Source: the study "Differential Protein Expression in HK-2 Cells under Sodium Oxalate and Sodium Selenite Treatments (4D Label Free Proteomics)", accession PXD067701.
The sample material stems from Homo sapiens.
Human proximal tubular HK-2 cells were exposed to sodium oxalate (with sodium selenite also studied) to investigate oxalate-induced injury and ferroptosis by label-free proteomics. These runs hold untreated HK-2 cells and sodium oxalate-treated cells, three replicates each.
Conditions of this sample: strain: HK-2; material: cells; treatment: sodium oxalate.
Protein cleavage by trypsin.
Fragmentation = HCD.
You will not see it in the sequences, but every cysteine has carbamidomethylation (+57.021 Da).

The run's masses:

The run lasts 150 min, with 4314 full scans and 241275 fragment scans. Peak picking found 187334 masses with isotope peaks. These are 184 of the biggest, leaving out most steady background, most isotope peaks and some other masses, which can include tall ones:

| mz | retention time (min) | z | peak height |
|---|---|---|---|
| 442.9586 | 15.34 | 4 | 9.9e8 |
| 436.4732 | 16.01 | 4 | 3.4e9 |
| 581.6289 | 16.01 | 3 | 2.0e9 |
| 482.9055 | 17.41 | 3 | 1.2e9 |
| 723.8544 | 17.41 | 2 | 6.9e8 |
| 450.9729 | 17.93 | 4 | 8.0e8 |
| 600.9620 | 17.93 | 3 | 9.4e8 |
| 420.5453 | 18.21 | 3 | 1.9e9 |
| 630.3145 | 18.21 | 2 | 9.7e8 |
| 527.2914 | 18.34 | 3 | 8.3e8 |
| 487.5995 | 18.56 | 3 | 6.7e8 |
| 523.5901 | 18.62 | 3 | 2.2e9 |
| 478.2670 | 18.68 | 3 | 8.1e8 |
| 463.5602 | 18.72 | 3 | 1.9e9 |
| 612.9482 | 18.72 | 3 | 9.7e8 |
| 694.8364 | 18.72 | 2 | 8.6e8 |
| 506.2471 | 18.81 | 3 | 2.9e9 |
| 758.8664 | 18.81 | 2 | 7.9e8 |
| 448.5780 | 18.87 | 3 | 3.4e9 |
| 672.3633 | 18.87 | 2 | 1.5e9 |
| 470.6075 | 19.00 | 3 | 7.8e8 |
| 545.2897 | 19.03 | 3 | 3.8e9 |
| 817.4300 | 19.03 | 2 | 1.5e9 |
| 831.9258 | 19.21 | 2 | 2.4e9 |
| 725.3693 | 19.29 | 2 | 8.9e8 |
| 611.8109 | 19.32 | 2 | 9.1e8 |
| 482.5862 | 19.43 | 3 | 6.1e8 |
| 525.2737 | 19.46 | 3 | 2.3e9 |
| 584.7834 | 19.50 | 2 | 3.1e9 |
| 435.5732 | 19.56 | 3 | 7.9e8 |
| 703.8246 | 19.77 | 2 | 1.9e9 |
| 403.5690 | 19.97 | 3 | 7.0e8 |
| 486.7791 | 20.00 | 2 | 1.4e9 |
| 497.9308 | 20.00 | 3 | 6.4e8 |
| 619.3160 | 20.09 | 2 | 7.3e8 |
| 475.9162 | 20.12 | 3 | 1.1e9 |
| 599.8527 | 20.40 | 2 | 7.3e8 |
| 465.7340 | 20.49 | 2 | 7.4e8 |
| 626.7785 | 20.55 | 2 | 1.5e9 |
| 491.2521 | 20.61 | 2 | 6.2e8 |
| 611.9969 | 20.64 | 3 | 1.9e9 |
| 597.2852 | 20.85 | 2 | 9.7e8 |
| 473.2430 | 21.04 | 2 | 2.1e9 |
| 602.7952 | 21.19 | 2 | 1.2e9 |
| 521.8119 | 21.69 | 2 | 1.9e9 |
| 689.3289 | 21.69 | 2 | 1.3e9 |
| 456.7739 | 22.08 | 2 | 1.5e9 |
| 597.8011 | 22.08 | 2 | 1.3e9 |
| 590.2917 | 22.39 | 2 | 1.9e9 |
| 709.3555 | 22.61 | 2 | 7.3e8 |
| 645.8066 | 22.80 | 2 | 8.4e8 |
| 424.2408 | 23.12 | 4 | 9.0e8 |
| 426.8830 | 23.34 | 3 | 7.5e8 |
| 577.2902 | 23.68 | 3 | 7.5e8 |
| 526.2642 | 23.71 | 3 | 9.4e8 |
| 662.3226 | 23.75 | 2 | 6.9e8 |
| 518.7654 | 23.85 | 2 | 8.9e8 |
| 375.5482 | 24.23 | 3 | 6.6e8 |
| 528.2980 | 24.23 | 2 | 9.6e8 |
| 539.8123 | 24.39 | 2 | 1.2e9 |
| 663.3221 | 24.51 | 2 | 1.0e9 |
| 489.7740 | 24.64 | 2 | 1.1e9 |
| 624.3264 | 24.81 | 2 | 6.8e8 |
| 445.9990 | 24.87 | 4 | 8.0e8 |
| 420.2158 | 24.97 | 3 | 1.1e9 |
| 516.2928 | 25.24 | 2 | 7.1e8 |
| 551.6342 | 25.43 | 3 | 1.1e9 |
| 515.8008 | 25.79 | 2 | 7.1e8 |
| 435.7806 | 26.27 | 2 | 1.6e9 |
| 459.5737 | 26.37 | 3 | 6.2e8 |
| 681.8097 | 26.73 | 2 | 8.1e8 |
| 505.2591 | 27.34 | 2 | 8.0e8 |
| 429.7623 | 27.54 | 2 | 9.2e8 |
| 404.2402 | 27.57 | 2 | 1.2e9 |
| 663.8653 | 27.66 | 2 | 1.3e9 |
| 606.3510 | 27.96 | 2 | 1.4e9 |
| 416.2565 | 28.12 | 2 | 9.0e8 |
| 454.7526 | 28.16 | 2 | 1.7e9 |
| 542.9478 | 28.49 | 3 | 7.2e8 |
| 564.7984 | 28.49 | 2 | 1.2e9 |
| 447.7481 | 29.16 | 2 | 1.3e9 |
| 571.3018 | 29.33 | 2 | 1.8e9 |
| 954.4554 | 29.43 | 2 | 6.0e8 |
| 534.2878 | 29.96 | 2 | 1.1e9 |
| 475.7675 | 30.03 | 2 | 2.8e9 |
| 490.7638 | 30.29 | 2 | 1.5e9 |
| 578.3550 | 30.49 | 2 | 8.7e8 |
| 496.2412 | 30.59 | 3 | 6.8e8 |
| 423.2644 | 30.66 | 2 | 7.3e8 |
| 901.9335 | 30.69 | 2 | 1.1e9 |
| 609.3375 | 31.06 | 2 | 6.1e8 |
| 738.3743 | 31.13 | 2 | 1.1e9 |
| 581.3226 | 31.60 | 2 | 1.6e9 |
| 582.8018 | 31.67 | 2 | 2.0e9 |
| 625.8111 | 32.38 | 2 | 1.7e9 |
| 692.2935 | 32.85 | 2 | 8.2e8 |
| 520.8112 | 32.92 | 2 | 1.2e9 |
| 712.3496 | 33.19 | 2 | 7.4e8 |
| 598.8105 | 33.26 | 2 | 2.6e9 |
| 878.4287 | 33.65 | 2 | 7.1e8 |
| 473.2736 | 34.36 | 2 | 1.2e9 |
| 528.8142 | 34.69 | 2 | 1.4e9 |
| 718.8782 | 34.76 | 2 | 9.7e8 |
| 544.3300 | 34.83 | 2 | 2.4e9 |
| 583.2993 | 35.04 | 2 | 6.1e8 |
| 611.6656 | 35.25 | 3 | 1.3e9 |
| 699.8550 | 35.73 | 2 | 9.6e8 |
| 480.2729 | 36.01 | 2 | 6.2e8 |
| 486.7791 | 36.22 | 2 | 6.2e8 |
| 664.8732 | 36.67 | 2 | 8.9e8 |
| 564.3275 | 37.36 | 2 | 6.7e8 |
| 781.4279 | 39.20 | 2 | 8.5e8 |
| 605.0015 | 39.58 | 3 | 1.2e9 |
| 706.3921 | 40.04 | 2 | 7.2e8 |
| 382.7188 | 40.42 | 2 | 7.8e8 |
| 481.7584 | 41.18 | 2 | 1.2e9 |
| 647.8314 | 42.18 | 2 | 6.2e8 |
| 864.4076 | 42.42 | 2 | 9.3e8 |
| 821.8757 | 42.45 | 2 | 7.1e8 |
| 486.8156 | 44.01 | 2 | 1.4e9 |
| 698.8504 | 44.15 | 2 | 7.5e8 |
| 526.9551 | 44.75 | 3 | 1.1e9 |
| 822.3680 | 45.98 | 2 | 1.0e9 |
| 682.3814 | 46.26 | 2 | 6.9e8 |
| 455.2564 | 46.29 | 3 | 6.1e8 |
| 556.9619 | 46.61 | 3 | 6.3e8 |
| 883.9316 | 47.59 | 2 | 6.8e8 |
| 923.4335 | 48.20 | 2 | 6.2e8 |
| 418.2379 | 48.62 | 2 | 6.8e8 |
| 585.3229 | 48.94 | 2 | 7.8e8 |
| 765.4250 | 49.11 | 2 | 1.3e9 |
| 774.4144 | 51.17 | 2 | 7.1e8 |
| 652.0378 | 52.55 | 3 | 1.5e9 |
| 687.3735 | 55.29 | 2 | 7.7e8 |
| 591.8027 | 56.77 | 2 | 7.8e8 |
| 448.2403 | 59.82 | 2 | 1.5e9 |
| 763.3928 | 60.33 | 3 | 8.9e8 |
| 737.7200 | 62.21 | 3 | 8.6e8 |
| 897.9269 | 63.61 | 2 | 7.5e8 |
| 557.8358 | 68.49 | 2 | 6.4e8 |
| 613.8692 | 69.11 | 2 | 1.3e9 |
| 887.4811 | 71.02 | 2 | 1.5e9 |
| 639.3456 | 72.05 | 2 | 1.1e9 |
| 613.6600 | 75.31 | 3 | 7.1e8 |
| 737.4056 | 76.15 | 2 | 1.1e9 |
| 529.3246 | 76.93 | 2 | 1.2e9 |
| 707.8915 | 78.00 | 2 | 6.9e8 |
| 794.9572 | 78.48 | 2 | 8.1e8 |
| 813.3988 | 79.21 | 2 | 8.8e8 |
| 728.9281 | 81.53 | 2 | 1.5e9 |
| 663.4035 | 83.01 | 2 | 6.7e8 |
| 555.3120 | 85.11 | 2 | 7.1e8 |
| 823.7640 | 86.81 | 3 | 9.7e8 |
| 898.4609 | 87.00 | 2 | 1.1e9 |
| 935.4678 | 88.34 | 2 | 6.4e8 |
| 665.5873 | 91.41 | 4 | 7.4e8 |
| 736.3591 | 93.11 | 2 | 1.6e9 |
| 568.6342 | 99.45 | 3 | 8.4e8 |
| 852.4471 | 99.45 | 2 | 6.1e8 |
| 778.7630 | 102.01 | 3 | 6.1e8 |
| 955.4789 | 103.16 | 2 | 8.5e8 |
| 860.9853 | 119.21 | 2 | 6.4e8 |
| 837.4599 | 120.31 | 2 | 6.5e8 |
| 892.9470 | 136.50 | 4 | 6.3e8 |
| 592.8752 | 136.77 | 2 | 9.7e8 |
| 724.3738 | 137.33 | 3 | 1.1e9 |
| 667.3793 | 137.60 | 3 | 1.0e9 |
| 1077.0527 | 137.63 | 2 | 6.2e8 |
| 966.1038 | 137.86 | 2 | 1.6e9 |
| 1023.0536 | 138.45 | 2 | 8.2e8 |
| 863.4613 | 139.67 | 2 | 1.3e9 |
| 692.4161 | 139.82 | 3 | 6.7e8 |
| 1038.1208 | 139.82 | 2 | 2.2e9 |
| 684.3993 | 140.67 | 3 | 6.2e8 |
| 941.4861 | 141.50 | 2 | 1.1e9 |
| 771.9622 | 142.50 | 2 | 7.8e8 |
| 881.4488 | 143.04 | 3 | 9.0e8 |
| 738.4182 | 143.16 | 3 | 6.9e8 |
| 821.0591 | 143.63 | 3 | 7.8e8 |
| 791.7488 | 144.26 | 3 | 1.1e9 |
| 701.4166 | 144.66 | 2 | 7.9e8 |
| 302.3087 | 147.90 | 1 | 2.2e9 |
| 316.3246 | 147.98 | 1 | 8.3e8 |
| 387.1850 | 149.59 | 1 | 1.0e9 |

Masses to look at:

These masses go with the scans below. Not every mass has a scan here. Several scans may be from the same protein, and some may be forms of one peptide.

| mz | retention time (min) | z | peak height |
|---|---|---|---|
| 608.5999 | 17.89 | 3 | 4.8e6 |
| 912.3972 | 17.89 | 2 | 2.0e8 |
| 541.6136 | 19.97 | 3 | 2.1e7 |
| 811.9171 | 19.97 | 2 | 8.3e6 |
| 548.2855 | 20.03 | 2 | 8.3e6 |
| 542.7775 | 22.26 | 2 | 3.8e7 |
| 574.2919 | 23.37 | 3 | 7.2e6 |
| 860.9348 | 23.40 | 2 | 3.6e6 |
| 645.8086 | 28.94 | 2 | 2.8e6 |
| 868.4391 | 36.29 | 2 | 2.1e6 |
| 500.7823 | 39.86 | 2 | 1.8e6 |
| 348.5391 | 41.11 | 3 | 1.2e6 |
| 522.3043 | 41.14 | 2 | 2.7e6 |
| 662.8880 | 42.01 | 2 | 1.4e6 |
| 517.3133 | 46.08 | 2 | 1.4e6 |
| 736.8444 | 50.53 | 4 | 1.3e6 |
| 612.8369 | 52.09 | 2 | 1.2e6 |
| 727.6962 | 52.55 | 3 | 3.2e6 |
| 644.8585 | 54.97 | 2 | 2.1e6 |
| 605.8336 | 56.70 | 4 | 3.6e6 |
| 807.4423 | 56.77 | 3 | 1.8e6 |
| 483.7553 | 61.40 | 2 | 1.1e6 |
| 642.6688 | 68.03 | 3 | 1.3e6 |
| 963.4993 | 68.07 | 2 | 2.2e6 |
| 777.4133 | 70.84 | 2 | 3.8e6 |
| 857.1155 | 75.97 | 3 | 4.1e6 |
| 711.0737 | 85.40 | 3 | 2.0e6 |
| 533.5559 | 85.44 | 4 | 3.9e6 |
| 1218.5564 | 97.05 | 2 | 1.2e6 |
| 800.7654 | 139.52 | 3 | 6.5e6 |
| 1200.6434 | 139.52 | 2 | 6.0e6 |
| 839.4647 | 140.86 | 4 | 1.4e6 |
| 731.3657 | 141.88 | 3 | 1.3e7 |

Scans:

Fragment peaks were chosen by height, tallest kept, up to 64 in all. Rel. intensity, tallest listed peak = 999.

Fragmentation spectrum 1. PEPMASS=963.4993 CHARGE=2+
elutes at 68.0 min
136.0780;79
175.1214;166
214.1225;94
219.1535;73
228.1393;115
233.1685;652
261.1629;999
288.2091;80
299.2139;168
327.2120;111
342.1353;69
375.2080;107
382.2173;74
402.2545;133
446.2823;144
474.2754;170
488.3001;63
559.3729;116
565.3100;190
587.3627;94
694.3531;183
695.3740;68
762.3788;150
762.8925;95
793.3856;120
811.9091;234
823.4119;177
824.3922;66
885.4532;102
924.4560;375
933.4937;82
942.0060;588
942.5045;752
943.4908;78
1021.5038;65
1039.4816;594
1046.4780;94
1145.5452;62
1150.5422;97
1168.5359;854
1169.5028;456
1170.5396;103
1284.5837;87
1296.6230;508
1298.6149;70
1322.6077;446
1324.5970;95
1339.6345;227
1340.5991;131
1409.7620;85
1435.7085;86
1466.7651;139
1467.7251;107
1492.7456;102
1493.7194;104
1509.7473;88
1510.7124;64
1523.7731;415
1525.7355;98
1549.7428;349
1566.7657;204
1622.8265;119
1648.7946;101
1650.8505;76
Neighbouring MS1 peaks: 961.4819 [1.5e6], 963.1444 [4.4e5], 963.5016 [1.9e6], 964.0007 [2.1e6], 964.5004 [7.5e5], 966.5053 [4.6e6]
Fragment annotation: [(175.1214, "y1"), (288.2091, "y2"), (402.2545, "y3"), (565.3100, "y4"), (694.3531, "y5"), (823.4119, "y6"), (924.4560, "y7"), (1039.4816, "y8"), (1168.5359, "y9"), (1339.6345, "y10"), (1509.7473, "y12"), (1566.7657, "y13"), (261.1629, "b2"), (474.2754, "b5"), (587.3627, "b6"), (1322.6077, "y10-NH3"), (1435.7085, "y11-NH3"), (1549.7428, "y13-NH3"), (1648.7946, "y14-NH3"), (233.1685, "a2"), (446.2823, "a5"), (214.1225, "internal-VGG"), (228.1393, "internal-GGI"), (136.0780, "immonium Y")]
Plausible peptides:
- IFVGGIK[+43.0058]EDTEEYNLR 90%

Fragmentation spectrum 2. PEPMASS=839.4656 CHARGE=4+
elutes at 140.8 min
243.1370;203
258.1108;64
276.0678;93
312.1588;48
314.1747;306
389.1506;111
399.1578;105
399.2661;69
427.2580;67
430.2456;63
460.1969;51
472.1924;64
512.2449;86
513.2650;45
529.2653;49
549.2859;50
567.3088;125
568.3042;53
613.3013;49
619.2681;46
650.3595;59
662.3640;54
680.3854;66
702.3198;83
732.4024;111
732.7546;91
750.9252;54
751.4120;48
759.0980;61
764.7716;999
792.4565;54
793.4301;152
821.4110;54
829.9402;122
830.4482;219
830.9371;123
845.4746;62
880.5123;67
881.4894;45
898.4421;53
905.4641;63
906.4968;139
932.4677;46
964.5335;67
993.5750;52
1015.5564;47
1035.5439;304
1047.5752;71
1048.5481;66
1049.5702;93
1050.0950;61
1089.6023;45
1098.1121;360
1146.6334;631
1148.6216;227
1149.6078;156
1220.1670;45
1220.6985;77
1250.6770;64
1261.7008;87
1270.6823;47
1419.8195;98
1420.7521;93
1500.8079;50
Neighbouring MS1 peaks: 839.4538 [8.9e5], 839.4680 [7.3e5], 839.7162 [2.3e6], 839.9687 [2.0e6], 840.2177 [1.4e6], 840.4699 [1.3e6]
Fragment annotation: [(430.2456, "y4"), (567.3088, "y5"), (680.3854, "y6"), (880.5123, "y8"), (993.5750, "y9"), (1250.6770, "y11"), (1500.8079, "y13"), (750.9252, "y13++"), (964.5335, "y17++"), (1098.1121, "y20++"), (732.4024, "y20+++"), (1146.6334, "y21++"), (764.7716, "y21+++"), (1220.1670, "y22++"), (1270.6823, "y23++"), (243.1370, "b2"), (314.1747, "b3"), (427.2580, "b4"), (702.3198, "b6"), (549.2859, "y5-H2O"), (662.3640, "y6-H2O"), (1089.6023, "y20-NH3++"), (1261.7008, "y23-H2O++"), (898.4421, "b8-H2O"), (258.1108, "internal-QE"), (276.0678, "internal-CD"), (389.1506, "internal-ICD")]
Plausible peptides:
- LEAICDITFPPGLSQLVHLQELSLLHSPAR 99%

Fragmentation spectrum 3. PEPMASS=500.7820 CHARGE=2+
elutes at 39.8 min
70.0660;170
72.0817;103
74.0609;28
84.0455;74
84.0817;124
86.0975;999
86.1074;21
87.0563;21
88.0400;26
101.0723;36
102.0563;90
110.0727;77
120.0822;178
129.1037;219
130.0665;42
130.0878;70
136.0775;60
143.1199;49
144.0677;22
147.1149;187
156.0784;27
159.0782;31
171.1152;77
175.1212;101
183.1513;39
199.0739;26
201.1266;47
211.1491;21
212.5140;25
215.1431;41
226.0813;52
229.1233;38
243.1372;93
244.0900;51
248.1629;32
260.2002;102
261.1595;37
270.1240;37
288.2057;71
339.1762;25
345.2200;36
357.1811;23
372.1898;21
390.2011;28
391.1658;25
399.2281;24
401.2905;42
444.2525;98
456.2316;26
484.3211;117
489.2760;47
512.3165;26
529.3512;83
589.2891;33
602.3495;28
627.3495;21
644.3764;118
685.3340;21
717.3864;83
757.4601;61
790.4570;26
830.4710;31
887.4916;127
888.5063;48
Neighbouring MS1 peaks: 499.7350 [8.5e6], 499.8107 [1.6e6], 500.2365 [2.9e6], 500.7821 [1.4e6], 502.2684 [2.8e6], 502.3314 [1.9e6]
Fragment annotation: [(175.1212, "y1"), (288.2057, "y2"), (401.2905, "y3"), (529.3512, "y4"), (644.3764, "y5"), (757.4601, "y6"), (244.0900, "b2"), (357.1811, "b3"), (512.3165, "y4-NH3"), (627.3495, "y5-NH3"), (226.0813, "b2-H2O"), (102.0563, "a1"), (84.0455, "immonium E-H2O"), (86.0975, "immonium L/I"), (87.0563, "immonium N"), (88.0400, "immonium D"), (101.0723, "immonium Q")]
Plausible peptides:
- ENLDQILR 99%

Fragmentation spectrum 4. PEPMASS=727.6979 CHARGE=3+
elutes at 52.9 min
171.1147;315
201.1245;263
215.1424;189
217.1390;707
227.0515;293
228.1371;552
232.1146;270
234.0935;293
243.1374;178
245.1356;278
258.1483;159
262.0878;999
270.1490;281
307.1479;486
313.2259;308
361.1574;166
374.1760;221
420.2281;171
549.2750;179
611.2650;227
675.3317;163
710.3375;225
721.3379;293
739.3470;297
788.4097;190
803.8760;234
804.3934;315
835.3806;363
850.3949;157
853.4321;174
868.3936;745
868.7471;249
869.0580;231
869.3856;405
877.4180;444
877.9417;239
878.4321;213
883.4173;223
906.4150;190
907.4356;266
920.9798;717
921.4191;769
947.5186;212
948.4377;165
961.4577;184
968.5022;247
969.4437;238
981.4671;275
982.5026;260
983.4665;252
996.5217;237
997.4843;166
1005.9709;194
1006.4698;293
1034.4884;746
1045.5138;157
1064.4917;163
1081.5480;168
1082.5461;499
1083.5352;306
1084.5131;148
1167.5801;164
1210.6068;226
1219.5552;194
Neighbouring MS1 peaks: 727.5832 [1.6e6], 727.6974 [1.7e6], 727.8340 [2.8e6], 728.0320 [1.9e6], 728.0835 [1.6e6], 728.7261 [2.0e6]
Fragment annotation: [(739.3470, "y12++"), (803.8760, "y13++"), (877.4180, "y14++"), (1005.9709, "y17++"), (1034.4884, "y18++"), (171.1147, "b2"), (228.1371, "b3"), (258.1483, "y2-H2O"), (868.3936, "y14-H2O++"), (997.4843, "y17-NH3++"), (1006.4698, "y17++ M+1")]
Plausible peptides:
- IGGLSFETTDDSLREHFEK 80%
- anything else 20%

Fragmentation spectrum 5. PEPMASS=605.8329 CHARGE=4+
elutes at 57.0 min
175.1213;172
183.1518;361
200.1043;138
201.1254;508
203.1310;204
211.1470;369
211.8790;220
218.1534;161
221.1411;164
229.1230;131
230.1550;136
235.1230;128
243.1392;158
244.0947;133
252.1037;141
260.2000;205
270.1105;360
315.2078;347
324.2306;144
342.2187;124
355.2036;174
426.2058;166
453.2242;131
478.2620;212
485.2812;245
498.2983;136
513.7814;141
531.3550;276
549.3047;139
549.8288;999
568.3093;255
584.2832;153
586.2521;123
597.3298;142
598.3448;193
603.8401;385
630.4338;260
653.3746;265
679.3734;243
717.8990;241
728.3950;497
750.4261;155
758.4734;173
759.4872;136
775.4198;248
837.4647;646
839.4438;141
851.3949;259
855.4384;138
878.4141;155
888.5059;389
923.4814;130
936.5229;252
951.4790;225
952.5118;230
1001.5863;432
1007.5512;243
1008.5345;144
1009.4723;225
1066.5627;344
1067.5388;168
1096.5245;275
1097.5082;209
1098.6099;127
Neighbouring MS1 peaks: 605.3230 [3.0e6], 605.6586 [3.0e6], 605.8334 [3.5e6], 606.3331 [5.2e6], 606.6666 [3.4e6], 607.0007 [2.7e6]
Fragment annotation: [(1066.5627, "y9"), (855.4384, "y15++"), (235.1230, "b2"), (243.1392, "b4++"), (478.2620, "b8++"), (513.7814, "b9++"), (1008.5345, "b9-H2O"), (717.8990, "b13-NH3++")]
Plausible peptides:
- HPLHLLEDAVTKPELRPCPTP 90%

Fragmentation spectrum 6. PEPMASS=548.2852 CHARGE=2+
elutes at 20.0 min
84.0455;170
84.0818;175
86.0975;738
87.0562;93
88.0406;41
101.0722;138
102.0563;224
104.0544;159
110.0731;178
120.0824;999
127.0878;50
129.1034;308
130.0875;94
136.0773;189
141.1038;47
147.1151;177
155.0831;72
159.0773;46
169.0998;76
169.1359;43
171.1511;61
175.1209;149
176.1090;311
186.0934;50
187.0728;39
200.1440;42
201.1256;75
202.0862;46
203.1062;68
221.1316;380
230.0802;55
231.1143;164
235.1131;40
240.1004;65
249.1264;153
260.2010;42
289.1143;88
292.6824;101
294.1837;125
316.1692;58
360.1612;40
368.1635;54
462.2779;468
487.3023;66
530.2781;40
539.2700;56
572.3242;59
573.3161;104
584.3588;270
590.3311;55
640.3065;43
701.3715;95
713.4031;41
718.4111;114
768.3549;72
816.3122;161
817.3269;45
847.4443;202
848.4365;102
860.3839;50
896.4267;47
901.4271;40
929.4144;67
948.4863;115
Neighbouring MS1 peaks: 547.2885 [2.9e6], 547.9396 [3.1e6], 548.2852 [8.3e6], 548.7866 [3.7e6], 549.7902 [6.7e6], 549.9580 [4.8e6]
Fragment annotation: [(147.1151, "y1"), (294.1837, "y2"), (462.2779, "y4"), (590.3311, "y5"), (718.4111, "y6"), (847.4443, "y7"), (948.4863, "y8"), (249.1264, "b2"), (129.1034, "y1-H2O"), (130.0875, "y1-NH3"), (573.3161, "y5-NH3"), (701.3715, "y6-NH3"), (231.1143, "b2-H2O"), (360.1612, "b3-H2O"), (221.1316, "a2"), (539.2700, "p-H2O++"), (316.1692, "internal-PAF"), (84.0455, "immonium E-H2O"), (84.0818, "immonium K-NH3"), (101.0722, "immonium Q"), (102.0563, "immonium E"), (120.0824, "immonium F")]
Plausible peptides:
- FTEQQPAFK 99%

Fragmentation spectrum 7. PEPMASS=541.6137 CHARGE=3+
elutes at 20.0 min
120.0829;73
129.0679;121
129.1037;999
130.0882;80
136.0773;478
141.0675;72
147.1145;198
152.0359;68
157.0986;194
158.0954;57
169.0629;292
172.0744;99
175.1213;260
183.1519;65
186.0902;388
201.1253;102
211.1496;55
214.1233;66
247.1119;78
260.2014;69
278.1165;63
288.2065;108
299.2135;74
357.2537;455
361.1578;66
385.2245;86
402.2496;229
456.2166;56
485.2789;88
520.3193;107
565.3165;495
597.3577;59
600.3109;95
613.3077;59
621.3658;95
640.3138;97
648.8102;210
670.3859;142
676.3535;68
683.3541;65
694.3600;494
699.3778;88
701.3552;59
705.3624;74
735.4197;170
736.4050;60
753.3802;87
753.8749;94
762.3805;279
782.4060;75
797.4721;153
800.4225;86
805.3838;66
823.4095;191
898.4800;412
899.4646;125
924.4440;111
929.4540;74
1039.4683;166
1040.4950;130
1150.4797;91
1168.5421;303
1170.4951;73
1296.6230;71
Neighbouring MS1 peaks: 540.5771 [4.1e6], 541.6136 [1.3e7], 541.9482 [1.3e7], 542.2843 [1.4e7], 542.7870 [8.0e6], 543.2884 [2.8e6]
Relative to scan 1, the neutral mass is about 303.16 Da lighter. The peaks in common include scan 1's y2, y3, y4, y5, y6, y7, y8 and y9.
Fragment annotation: [(175.1213, "y1"), (288.2065, "y2"), (402.2496, "y3"), (565.3165, "y4"), (694.3600, "y5"), (823.4095, "y6"), (924.4440, "y7"), (1039.4683, "y8"), (1168.5421, "y9"), (1296.6230, "y10"), (648.8102, "y10++"), (705.3624, "y11++"), (762.3805, "y13++"), (157.0986, "b2"), (214.1233, "b3"), (699.3778, "b7"), (800.4225, "b8"), (929.4540, "b9"), (158.0954, "y1-NH3"), (385.2245, "y3-NH3"), (676.3535, "y5-H2O"), (805.3838, "y6-H2O"), (753.3802, "y13-H2O++"), (753.8749, "y13-NH3++"), (782.4060, "b8-H2O"), (1040.4950, "b10-H2O"), (129.1037, "a2"), (278.1165, "internal-YN"), (299.2135, "internal-GIK"), (136.0773, "immonium Y")]
Plausible peptides:
- VGGIKEDTEEYNLR 99%

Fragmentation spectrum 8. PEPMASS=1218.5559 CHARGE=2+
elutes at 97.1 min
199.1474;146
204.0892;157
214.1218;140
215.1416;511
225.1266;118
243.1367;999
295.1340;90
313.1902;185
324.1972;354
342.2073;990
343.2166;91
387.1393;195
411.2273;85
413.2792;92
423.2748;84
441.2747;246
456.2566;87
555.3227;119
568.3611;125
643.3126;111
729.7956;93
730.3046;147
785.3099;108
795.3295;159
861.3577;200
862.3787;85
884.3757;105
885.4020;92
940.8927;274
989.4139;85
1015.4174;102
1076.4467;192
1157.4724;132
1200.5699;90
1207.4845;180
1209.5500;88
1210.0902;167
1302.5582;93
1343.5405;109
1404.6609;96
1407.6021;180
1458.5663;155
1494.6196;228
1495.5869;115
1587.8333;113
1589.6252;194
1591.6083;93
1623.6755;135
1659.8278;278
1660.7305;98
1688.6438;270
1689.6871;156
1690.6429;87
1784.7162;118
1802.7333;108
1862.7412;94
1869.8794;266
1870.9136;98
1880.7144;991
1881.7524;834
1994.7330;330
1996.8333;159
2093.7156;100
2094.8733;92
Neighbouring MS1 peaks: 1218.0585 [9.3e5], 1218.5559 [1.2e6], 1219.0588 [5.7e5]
Fragment annotation: [(861.3577, "y7"), (989.4139, "y8"), (1076.4467, "y9"), (1207.4845, "y10"), (1407.6021, "y12"), (1494.6196, "y13"), (1623.6755, "y14"), (940.8927, "y16++"), (243.1367, "b2"), (342.2073, "b3"), (441.2747, "b4"), (555.3227, "b5"), (1302.5582, "y11-H2O"), (1862.7412, "y16-H2O"), (225.1266, "b2-H2O"), (324.1972, "b3-H2O"), (215.1416, "a2"), (413.2792, "a4"), (313.1902, "internal-VVN")]
Plausible peptides:
- EIVVNPCESSLMSQHWDMVSS as its M+1 isotope 98%

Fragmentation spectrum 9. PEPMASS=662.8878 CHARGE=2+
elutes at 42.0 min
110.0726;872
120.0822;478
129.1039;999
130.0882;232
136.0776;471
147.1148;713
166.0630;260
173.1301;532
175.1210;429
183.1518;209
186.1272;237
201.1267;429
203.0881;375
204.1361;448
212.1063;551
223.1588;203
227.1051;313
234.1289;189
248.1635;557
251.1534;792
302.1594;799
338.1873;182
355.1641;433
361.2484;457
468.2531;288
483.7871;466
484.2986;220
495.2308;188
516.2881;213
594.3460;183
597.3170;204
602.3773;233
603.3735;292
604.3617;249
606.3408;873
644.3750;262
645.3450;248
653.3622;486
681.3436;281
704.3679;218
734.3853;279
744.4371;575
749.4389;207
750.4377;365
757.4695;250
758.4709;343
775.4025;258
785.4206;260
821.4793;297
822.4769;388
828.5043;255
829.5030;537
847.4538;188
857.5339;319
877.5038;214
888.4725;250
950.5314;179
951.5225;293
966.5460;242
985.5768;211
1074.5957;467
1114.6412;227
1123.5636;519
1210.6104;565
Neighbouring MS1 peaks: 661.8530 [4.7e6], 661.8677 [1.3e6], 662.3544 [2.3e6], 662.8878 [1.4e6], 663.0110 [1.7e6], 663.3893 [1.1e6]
Fragment annotation: [(147.1148, "y1"), (744.4371, "y7"), (857.5339, "y8"), (985.5768, "y9"), (1114.6412, "y10"), (606.3408, "y11++"), (468.2531, "b4"), (822.4769, "b8"), (950.5314, "b9"), (129.1039, "y1-H2O"), (130.0882, "y1-NH3"), (183.1518, "a2")]
Plausible peptides:
- IPEQIGALQEVK 90%

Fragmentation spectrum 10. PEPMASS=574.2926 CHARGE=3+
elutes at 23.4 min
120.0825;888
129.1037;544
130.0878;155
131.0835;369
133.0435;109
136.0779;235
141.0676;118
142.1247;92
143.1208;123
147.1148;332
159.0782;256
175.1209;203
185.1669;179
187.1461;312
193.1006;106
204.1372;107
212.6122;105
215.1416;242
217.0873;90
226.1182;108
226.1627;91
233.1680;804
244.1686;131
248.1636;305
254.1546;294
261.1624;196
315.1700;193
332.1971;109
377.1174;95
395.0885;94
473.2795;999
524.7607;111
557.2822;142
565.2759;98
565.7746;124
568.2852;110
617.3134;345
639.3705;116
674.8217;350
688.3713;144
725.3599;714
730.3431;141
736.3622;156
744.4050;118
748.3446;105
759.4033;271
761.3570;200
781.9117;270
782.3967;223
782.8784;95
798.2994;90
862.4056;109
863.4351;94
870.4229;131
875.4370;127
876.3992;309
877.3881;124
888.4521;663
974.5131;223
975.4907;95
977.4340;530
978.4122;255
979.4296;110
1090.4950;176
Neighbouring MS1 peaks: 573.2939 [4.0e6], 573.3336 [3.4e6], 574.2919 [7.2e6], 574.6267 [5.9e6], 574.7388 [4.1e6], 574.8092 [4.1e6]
Fragment annotation: [(147.1148, "y1"), (248.1636, "y2"), (473.2795, "y4"), (744.4050, "y6"), (875.4370, "y7"), (974.5131, "y8"), (617.3134, "y10++"), (674.8217, "y11++"), (725.3599, "y12++"), (159.0782, "b2"), (977.4340, "b9"), (129.1037, "y1-H2O"), (130.0878, "y1-NH3"), (141.0676, "b2-H2O"), (254.1546, "b3-H2O"), (131.0835, "a2"), (244.1686, "a3"), (568.2852, "p-H2O+++"), (377.1174, "internal-TDC"), (133.0435, "immonium C(cam)")]
Plausible peptides:
- GTLTDCVVMRDPQTK 99%

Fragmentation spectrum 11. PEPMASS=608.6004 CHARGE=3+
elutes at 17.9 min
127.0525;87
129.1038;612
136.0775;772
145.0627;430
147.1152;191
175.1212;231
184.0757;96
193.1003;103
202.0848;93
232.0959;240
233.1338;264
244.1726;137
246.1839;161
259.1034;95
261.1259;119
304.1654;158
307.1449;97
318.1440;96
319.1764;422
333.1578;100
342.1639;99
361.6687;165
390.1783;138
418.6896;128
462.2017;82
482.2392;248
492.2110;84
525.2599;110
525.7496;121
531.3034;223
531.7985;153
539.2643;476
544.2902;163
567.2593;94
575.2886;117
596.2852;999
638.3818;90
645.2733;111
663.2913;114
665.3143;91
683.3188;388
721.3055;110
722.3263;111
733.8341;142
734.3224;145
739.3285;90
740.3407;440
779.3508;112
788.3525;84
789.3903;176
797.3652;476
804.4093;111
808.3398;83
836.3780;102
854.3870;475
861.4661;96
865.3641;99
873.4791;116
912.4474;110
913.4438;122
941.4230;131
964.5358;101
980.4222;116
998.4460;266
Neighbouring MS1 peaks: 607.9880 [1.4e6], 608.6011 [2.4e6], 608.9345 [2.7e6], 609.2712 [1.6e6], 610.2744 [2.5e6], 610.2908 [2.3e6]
Fragment annotation: [(175.1212, "y1"), (319.1764, "y3"), (482.2392, "y4"), (539.2643, "y5"), (596.2852, "y6"), (683.3188, "y7"), (342.1639, "y7++"), (740.3407, "y8"), (797.3652, "y9"), (854.3870, "y10"), (941.4230, "y11"), (998.4460, "y12"), (145.0627, "b2"), (232.0959, "b3"), (492.2110, "b5"), (665.3143, "y7-H2O"), (333.1578, "y7-H2O++"), (722.3263, "y8-H2O"), (361.6687, "y8-H2O++"), (779.3508, "y9-H2O"), (390.1783, "y9-H2O++"), (836.3780, "y10-H2O"), (418.6896, "y10-H2O++"), (980.4222, "y12-H2O"), (127.0525, "b2-H2O"), (645.2733, "b8-H2O"), (808.3398, "b9-H2O"), (865.3641, "b10-H2O"), (184.0757, "internal-GSG-H2O"), (202.0848, "internal-GSG"), (233.1338, "internal-PY-CO"), (261.1259, "internal-PY"), (136.0775, "immonium Y")]
Plausible peptides:
- SGSPYGGGYGSGGGSGGYGSR 99%

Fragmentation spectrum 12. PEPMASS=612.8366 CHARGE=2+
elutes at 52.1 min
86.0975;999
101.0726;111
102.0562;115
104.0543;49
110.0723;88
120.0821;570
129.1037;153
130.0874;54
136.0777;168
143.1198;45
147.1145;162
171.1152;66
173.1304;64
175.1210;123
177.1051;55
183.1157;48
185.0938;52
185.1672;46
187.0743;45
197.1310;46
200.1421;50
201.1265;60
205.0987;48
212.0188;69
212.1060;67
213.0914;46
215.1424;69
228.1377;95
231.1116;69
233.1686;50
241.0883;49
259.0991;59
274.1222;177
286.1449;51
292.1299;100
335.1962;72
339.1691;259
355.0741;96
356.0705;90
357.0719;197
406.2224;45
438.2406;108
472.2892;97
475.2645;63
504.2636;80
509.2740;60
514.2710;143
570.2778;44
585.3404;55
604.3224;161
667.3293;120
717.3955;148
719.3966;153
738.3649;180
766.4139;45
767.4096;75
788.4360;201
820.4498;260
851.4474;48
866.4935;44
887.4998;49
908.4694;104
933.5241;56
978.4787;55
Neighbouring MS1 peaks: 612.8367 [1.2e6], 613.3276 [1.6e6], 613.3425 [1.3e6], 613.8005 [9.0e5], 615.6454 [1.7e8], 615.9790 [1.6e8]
Fragment annotation: [(147.1145, "y1"), (335.1962, "y3"), (719.3966, "y7"), (820.4498, "y8"), (933.5241, "y9"), (292.1299, "b3"), (129.1037, "y1-H2O"), (130.0874, "y1-NH3"), (274.1222, "b3-H2O"), (604.3224, "p-NH3++"), (86.0975, "immonium L/I"), (120.0821, "immonium F")]
Plausible peptides:
- GSFITGIDVTSK 85%
- anything else 15%

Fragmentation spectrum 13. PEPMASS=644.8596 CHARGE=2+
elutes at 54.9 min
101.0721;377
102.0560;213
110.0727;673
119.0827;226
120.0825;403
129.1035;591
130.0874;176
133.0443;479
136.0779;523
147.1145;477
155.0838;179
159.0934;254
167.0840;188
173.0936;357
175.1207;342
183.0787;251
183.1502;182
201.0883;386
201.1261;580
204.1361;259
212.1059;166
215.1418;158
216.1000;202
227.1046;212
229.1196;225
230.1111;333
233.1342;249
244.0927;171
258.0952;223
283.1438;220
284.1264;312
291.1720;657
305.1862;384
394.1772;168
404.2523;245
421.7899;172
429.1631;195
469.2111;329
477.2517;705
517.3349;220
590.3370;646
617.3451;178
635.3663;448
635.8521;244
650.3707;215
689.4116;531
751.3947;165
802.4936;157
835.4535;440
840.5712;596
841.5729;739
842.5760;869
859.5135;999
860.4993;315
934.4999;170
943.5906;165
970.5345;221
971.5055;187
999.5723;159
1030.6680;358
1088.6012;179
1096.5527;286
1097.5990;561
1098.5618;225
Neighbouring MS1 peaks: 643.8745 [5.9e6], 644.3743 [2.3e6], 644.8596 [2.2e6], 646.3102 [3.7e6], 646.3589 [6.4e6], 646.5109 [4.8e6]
Fragment annotation: [(147.1145, "y1"), (204.1361, "y2"), (291.1720, "y3"), (477.2517, "y4"), (590.3370, "y5"), (689.4116, "y6"), (802.4936, "y7"), (859.5135, "y8"), (201.0883, "b2"), (129.1035, "y1-H2O"), (130.0874, "y1-NH3"), (970.5345, "y9-NH3"), (183.0787, "b2-H2O"), (284.1264, "b3-H2O"), (469.2111, "b5-H2O"), (102.0560, "a1"), (173.0936, "a2"), (635.8521, "p-H2O++"), (101.0721, "immonium Q"), (159.0934, "immonium W")]
Plausible peptides:
- EATQGLVLWSGK 99%

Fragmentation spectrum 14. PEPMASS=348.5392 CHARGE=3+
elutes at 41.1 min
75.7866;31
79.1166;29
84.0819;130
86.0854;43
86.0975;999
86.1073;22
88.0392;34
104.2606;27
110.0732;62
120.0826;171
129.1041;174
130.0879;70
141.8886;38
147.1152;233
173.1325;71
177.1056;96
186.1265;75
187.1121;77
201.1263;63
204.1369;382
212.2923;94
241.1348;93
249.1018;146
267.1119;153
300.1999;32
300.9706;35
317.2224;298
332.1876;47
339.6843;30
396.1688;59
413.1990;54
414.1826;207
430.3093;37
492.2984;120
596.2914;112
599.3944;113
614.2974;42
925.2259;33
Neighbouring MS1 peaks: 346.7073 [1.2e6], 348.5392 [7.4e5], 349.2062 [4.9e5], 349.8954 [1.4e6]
Fragment annotation: [(147.1152, "y1"), (204.1369, "y2"), (317.2224, "y3"), (430.3093, "y4"), (267.1119, "b2"), (414.1826, "b3"), (614.2974, "b5"), (129.1041, "y1-H2O"), (130.0879, "y1-NH3"), (186.1265, "y2-H2O"), (187.1121, "y2-NH3"), (249.1018, "b2-H2O"), (396.1688, "b3-H2O"), (596.2914, "b5-H2O"), (173.1325, "internal-IS-CO"), (201.1263, "internal-IS"), (84.0819, "immonium K-NH3"), (86.0975, "immonium L/I"), (110.0732, "immonium H"), (120.0826, "immonium F")]
Plausible peptides:
- EHFISILGK 99%

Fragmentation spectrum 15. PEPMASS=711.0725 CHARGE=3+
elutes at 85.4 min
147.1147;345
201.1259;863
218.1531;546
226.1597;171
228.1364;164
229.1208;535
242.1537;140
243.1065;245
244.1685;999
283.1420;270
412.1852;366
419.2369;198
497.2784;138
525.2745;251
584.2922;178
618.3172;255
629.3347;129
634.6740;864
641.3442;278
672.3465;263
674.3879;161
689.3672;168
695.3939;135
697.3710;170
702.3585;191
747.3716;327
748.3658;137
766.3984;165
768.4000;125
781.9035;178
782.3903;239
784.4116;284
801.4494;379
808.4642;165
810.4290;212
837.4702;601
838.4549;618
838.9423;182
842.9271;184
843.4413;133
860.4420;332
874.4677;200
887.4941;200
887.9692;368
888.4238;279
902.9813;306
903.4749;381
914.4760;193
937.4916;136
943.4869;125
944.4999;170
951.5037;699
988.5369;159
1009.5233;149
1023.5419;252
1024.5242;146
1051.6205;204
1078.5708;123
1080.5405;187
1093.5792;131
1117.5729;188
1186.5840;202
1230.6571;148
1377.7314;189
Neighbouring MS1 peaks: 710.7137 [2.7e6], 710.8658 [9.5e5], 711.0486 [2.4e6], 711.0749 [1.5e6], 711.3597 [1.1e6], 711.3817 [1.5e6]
Fragment annotation: [(147.1147, "y1"), (244.1685, "y2"), (1051.6205, "y9"), (674.3879, "y12++"), (584.2922, "b5"), (697.3710, "b6"), (784.4116, "b7"), (1009.5233, "b9"), (1080.5405, "b10"), (781.9035, "b14++"), (838.4549, "b15++"), (887.9692, "b16++"), (944.4999, "b17++"), (766.3984, "b7-H2O"), (695.3939, "internal-PTHFLV")]
Plausible peptides:
- LAFHDISPQAPTHFLVIPK 99%

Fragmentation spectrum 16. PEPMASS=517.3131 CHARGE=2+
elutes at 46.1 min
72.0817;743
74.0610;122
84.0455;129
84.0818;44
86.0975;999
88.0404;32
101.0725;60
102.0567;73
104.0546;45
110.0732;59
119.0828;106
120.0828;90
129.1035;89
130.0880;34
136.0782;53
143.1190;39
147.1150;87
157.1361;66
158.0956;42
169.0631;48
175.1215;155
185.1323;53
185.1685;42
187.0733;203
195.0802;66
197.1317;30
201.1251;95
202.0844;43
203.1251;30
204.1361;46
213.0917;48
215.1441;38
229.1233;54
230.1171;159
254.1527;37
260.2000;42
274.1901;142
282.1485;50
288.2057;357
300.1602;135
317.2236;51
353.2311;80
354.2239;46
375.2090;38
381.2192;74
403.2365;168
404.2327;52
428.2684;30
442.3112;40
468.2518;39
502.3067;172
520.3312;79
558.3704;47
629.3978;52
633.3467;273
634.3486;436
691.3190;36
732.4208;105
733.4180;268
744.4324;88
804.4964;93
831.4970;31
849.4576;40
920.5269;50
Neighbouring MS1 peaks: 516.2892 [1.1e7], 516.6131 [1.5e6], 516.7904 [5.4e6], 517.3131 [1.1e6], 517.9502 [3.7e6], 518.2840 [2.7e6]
Fragment annotation: [(147.1150, "y1"), (204.1361, "y2"), (317.2236, "y3"), (558.3704, "y6"), (230.1171, "b2"), (129.1035, "y1-H2O"), (130.0880, "y1-NH3"), (213.0917, "b2-NH3"), (74.0610, "a1"), (375.2090, "internal-QFV"), (72.0817, "immonium V"), (84.0455, "immonium Q-NH3"), (84.0818, "immonium K-NH3"), (86.0975, "immonium L/I"), (101.0725, "immonium Q"), (120.0828, "immonium F")]
Plausible peptides:
- TQFVGAIIGK 70%
- anything else 30%

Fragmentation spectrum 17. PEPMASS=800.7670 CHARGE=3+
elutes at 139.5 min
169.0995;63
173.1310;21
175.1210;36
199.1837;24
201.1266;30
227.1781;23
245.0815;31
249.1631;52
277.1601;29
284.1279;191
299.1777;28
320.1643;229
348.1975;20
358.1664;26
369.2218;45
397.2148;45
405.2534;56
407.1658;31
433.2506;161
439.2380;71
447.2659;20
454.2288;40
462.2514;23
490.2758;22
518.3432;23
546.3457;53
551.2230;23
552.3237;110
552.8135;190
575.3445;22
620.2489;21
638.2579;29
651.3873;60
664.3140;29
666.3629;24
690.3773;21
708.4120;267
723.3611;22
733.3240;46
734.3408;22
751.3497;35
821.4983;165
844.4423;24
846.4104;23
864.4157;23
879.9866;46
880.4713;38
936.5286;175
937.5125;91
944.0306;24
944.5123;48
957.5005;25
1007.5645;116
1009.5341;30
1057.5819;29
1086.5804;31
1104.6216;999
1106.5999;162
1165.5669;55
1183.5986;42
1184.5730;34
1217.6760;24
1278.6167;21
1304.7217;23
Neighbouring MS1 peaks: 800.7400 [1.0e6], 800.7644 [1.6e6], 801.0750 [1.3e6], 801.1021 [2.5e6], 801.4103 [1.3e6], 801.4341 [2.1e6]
Fragment annotation: [(175.1210, "y1"), (439.2380, "y3"), (552.3237, "y4"), (651.3873, "y5"), (708.4120, "y6"), (821.4983, "y7"), (936.5286, "y8"), (1007.5645, "y9"), (1104.6216, "y10"), (552.8135, "y10++"), (1304.7217, "y12"), (320.1643, "b3"), (433.2506, "b4"), (1165.5669, "b12-H2O"), (405.2534, "a4"), (169.0995, "internal-PA"), (173.1310, "internal-SI-CO"), (199.1837, "internal-II-CO"), (201.1266, "internal-SI"), (227.1781, "internal-II"), (249.1631, "internal-YI-CO"), (277.1601, "internal-YI"), (284.1279, "internal-PAD"), (397.2148, "internal-IPAD"), (447.2659, "internal-YIIG")]
Plausible peptides:
- GVYIIGSSGFDSIPADLGVIYTR 99%

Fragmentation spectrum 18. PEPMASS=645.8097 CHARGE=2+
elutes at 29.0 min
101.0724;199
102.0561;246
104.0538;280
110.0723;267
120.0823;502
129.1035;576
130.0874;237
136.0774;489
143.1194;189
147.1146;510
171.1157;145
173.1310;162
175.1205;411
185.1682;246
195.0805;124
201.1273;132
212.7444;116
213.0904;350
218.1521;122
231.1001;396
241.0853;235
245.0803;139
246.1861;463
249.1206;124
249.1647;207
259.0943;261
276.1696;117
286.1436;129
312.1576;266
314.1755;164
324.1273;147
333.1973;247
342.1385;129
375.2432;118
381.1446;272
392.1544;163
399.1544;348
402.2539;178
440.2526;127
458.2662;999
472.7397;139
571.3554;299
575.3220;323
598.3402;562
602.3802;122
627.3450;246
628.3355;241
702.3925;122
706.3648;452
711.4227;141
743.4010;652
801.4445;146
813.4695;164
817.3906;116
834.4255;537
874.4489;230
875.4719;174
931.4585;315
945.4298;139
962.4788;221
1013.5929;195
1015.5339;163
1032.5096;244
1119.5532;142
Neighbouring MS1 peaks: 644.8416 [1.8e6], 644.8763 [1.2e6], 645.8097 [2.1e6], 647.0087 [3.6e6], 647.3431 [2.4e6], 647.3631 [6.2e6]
Fragment annotation: [(147.1146, "y1"), (246.1861, "y2"), (458.2662, "y4"), (571.3554, "y5"), (743.4010, "y7"), (874.4489, "y8"), (931.4585, "y9"), (1032.5096, "y10"), (259.0943, "b2"), (129.1035, "y1-H2O"), (130.0874, "y1-NH3"), (440.2526, "y4-H2O"), (241.0853, "b2-H2O"), (342.1385, "b3-H2O"), (399.1544, "b4-H2O"), (102.0561, "a1"), (231.1001, "a2"), (286.1436, "internal-GDI"), (312.1576, "internal-PDV"), (104.0538, "immonium M")]
Plausible peptides:
- EETGMGDIPDVK 99%
Likely also present: ESLQQMAEVTR, charge 2, m/z 646.33; its peaks: y1 175.1205, y2 276.1696, y5 575.3220, y6 706.3648, y7 834.4255, y8 962.4788

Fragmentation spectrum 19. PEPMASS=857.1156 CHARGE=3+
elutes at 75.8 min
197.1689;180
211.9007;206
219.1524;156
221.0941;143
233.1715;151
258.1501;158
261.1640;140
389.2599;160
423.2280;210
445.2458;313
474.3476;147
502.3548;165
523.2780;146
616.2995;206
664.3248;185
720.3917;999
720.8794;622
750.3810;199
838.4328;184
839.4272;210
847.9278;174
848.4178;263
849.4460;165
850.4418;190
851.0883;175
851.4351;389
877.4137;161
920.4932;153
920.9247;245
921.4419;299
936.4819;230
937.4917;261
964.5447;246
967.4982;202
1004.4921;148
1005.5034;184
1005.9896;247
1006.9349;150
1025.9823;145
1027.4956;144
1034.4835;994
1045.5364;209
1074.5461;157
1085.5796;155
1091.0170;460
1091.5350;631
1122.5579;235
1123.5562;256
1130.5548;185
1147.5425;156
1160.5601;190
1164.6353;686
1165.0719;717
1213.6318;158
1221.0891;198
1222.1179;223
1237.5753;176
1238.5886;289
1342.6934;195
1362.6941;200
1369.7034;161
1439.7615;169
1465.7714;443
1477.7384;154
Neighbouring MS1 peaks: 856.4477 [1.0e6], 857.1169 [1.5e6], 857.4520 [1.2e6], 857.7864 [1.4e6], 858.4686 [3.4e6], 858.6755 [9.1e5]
Fragment annotation: [(423.2280, "y3"), (1045.5364, "y8"), (523.2780, "y8++"), (1160.5601, "y9"), (877.4137, "y14++"), (920.9247, "y15++"), (1005.9896, "y17++"), (1034.4835, "y18++"), (1091.0170, "y19++"), (1221.0891, "y21++"), (389.2599, "b3"), (1005.5034, "b18++"), (1025.9823, "y18-NH3++"), (851.0883, "p-H2O+++"), (851.4351, "p-NH3+++")]
Plausible peptides:
- KLFIGGLSFETTDDSLREHFEK 90%

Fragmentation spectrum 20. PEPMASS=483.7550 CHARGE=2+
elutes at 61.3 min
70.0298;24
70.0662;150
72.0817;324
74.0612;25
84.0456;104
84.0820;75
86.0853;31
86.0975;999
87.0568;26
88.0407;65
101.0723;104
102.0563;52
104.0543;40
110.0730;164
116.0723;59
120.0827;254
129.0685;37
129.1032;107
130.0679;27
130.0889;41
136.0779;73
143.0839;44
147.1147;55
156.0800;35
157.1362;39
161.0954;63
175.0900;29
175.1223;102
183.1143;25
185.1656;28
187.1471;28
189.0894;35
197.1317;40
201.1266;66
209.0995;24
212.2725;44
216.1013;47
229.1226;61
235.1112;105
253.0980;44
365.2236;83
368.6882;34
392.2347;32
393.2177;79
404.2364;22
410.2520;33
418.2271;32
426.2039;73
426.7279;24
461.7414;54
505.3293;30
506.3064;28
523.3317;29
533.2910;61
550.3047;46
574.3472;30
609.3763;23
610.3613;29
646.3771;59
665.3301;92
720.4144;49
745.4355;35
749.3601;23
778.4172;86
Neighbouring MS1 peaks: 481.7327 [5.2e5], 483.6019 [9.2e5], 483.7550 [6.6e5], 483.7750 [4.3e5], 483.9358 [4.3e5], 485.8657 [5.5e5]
Fragment annotation: [(175.1223, "y1"), (550.3047, "y4"), (665.3301, "y5"), (778.4172, "y6"), (189.0894, "b2"), (161.0954, "a2"), (74.0612, "immonium T"), (86.0975, "immonium L/I"), (88.0407, "immonium D"), (120.0827, "immonium F")]
Plausible peptides:
- STLDDLFR 55%
- anything else 45%

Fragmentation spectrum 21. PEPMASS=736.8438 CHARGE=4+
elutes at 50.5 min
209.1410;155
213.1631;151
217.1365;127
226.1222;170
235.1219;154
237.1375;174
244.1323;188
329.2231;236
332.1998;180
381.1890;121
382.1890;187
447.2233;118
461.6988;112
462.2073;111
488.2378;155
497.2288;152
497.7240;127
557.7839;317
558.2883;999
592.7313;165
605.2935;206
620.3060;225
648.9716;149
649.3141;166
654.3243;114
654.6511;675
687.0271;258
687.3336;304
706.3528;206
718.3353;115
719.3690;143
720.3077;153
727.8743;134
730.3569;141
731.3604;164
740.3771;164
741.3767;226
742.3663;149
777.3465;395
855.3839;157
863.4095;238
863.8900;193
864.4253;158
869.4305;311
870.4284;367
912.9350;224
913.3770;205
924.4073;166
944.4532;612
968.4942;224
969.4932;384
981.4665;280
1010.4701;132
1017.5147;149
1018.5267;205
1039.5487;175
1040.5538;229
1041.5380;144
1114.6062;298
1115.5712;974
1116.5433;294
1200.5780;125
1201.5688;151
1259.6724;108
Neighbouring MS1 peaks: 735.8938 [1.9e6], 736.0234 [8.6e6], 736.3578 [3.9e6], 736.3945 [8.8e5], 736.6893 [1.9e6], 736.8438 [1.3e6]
Fragment annotation: [(447.2233, "y4"), (605.2935, "y6"), (720.3077, "y7"), (777.3465, "y8"), (924.4073, "y9"), (944.4532, "b17++")]
Plausible peptides:
- TGSHIEHIASHLCLDTDMFGDGTENGK as its M+2 isotope 60%
- anything else 40%

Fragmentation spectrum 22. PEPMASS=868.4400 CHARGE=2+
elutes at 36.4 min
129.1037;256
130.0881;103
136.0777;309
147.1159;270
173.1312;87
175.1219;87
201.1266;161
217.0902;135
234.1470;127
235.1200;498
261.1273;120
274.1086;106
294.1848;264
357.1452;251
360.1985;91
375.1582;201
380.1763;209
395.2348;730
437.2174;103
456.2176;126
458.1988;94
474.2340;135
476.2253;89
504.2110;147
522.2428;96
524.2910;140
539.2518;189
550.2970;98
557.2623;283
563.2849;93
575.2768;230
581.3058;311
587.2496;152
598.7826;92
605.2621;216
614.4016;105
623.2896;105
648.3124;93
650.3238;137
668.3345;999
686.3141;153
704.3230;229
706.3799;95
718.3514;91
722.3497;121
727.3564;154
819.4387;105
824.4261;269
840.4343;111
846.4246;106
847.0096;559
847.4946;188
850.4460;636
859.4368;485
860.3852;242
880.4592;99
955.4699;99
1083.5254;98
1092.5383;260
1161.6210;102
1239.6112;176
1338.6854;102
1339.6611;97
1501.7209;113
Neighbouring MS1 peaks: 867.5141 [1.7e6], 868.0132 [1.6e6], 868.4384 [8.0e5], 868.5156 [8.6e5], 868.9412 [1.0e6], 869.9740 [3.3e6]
Fragment annotation: [(147.1159, "y1"), (880.4592, "y8"), (1092.5383, "y10"), (1239.6112, "y11"), (1338.6854, "y12"), (235.1200, "b2"), (129.1037, "y1-H2O"), (130.0881, "y1-NH3"), (380.1763, "b3-H2O"), (859.4368, "p-H2O++"), (136.0777, "immonium Y")]
Plausible peptides:
- HPYVFPDGNANTYIK 90%

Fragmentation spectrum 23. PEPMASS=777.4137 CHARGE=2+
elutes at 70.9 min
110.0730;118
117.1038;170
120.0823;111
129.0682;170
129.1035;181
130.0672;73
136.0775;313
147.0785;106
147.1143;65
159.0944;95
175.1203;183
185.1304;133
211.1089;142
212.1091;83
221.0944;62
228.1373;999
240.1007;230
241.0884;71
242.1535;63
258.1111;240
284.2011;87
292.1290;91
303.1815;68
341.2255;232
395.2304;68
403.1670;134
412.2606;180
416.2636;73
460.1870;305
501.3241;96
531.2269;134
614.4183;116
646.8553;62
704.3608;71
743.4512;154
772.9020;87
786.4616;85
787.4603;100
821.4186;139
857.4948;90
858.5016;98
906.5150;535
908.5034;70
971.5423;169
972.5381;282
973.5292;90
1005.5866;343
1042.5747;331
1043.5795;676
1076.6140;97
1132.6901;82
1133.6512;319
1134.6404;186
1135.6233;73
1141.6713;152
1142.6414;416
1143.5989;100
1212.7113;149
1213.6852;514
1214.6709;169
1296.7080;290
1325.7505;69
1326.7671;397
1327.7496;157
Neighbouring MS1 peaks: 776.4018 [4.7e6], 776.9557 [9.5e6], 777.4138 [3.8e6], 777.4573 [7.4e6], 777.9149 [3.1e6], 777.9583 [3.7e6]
Fragment annotation: [(175.1203, "y1"), (501.3241, "y4"), (743.4512, "y6"), (906.5150, "y7"), (1005.5866, "y8"), (1076.6140, "y9"), (1133.6512, "y10"), (1296.7080, "y11"), (258.1111, "b2"), (240.1007, "b2-H2O"), (241.0884, "b2-NH3"), (403.1670, "b3-H2O"), (460.1870, "b4-H2O"), (531.2269, "b5-H2O"), (228.1373, "internal-GAV"), (136.0775, "immonium Y")]
Plausible peptides:
- EQYGAVYEINVLR 99%

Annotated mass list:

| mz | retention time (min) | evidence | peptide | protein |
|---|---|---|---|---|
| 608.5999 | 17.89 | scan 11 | SGSPYGGGYGSGGGSGGYGSR | HNRNPA3 |
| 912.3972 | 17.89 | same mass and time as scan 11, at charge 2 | SGSPYGGGYGSGGGSGGYGSR | HNRNPA3 |
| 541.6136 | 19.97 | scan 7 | VGGIKEDTEEYNLR | HNRNPA3 |
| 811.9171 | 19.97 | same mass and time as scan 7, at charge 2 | VGGIKEDTEEYNLR | HNRNPA3 |
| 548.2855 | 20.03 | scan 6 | FTEQQPAFK | LRRC8E |
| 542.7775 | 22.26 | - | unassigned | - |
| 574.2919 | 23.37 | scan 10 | GTLTDCVVMRDPQTK | HNRNPA3 |
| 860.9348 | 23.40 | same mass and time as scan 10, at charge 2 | GTLTDCVVMRDPQTK | HNRNPA3 |
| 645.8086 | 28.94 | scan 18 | EETGMGDIPDVK | LRRC8E |
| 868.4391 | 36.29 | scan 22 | HPYVFPDGNANTYIK | GALNT14 |
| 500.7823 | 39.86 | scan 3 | ENLDQILR | IPO9 |
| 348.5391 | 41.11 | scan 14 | EHFISILGK | LRRC8E (or a close relative) |
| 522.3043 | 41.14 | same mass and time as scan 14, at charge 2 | EHFISILGK | LRRC8E (or a close relative) |
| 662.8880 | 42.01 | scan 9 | IPEQIGALQEVK | LRRC8E |
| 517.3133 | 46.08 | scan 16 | TQFVGAIIGK (uncertain) | IGF2BP3 (or a close relative), if the peptide is right |
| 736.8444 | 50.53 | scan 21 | TGSHIEHIASHLCLDTDMFGDGTENGK as its M+2 isotope (uncertain) | GALNT14, if the peptide is right |
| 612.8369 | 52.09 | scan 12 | GSFITGIDVTSK | NCBP3 |
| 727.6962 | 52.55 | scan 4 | IGGLSFETTDDSLREHFEK (uncertain) | HNRNPA3, if the peptide is right |
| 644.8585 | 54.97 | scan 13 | EATQGLVLWSGK | AGRN |
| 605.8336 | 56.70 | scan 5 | HPLHLLEDAVTKPELRPCPTP | AGRN |
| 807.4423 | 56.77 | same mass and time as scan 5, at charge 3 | HPLHLLEDAVTKPELRPCPTP | AGRN |
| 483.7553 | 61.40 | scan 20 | STLDDLFR (uncertain) | AGRN, if the peptide is right |
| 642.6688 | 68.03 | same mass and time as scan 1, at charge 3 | IFVGGIK[+43.0058]EDTEEYNLR | HNRNPA3 |
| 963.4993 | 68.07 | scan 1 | IFVGGIK[+43.0058]EDTEEYNLR | HNRNPA3 |
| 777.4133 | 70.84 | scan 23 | EQYGAVYEINVLR | CELF1 |
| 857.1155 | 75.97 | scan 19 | KLFIGGLSFETTDDSLREHFEK | HNRNPA3 |
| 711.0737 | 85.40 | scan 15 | LAFHDISPQAPTHFLVIPK | HINT1 |
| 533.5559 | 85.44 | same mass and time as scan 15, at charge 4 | LAFHDISPQAPTHFLVIPK | HINT1 |
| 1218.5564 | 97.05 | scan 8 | EIVVNPCESSLMSQHWDMVSS as its M+1 isotope | GALNT14 |
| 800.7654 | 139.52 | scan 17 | GVYIIGSSGFDSIPADLGVIYTR | SCCPDH |
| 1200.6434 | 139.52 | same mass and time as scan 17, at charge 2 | GVYIIGSSGFDSIPADLGVIYTR | SCCPDH |
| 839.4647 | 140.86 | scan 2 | LEAICDITFPPGLSQLVHLQELSLLHSPAR | LRRC8E |
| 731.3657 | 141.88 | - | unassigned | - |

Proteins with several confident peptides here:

- Scans 1, 7, 10, 11 and 19: 5 peptides of Heterogeneous nuclear ribonucleoprotein A3 (HNRNPA3, P51991). These scans cover residues 36-57, 59-73, 128-143 and 356-376 of its 378 residues. Scan 4 may belong here too.
- Scans 2, 6, 9, 14 and 18: 5 peptides of Volume-regulated anion channel subunit LRRC8E (LRRC8E, Q6NSJ5). These scans cover residues 10-18, 77-88, 147-155, 349-360 and 444-473 of its 796 residues. 1 of the peptides could also come from a close relative.
- Scans 5 and 13: 2 peptides of Agrin (AGRN, O00468). These scans cover residues 1923-1934 and 2048-2068 of its 2068 residues. Scan 20 may belong here too.
- Scans 8 and 22: 2 peptides of Polypeptide N-acetylgalactosaminyltransferase 14 (GALNT14, Q96FL9). These scans cover residues 339-353 and 532-552 of its 552 residues. Scan 21 may belong here too.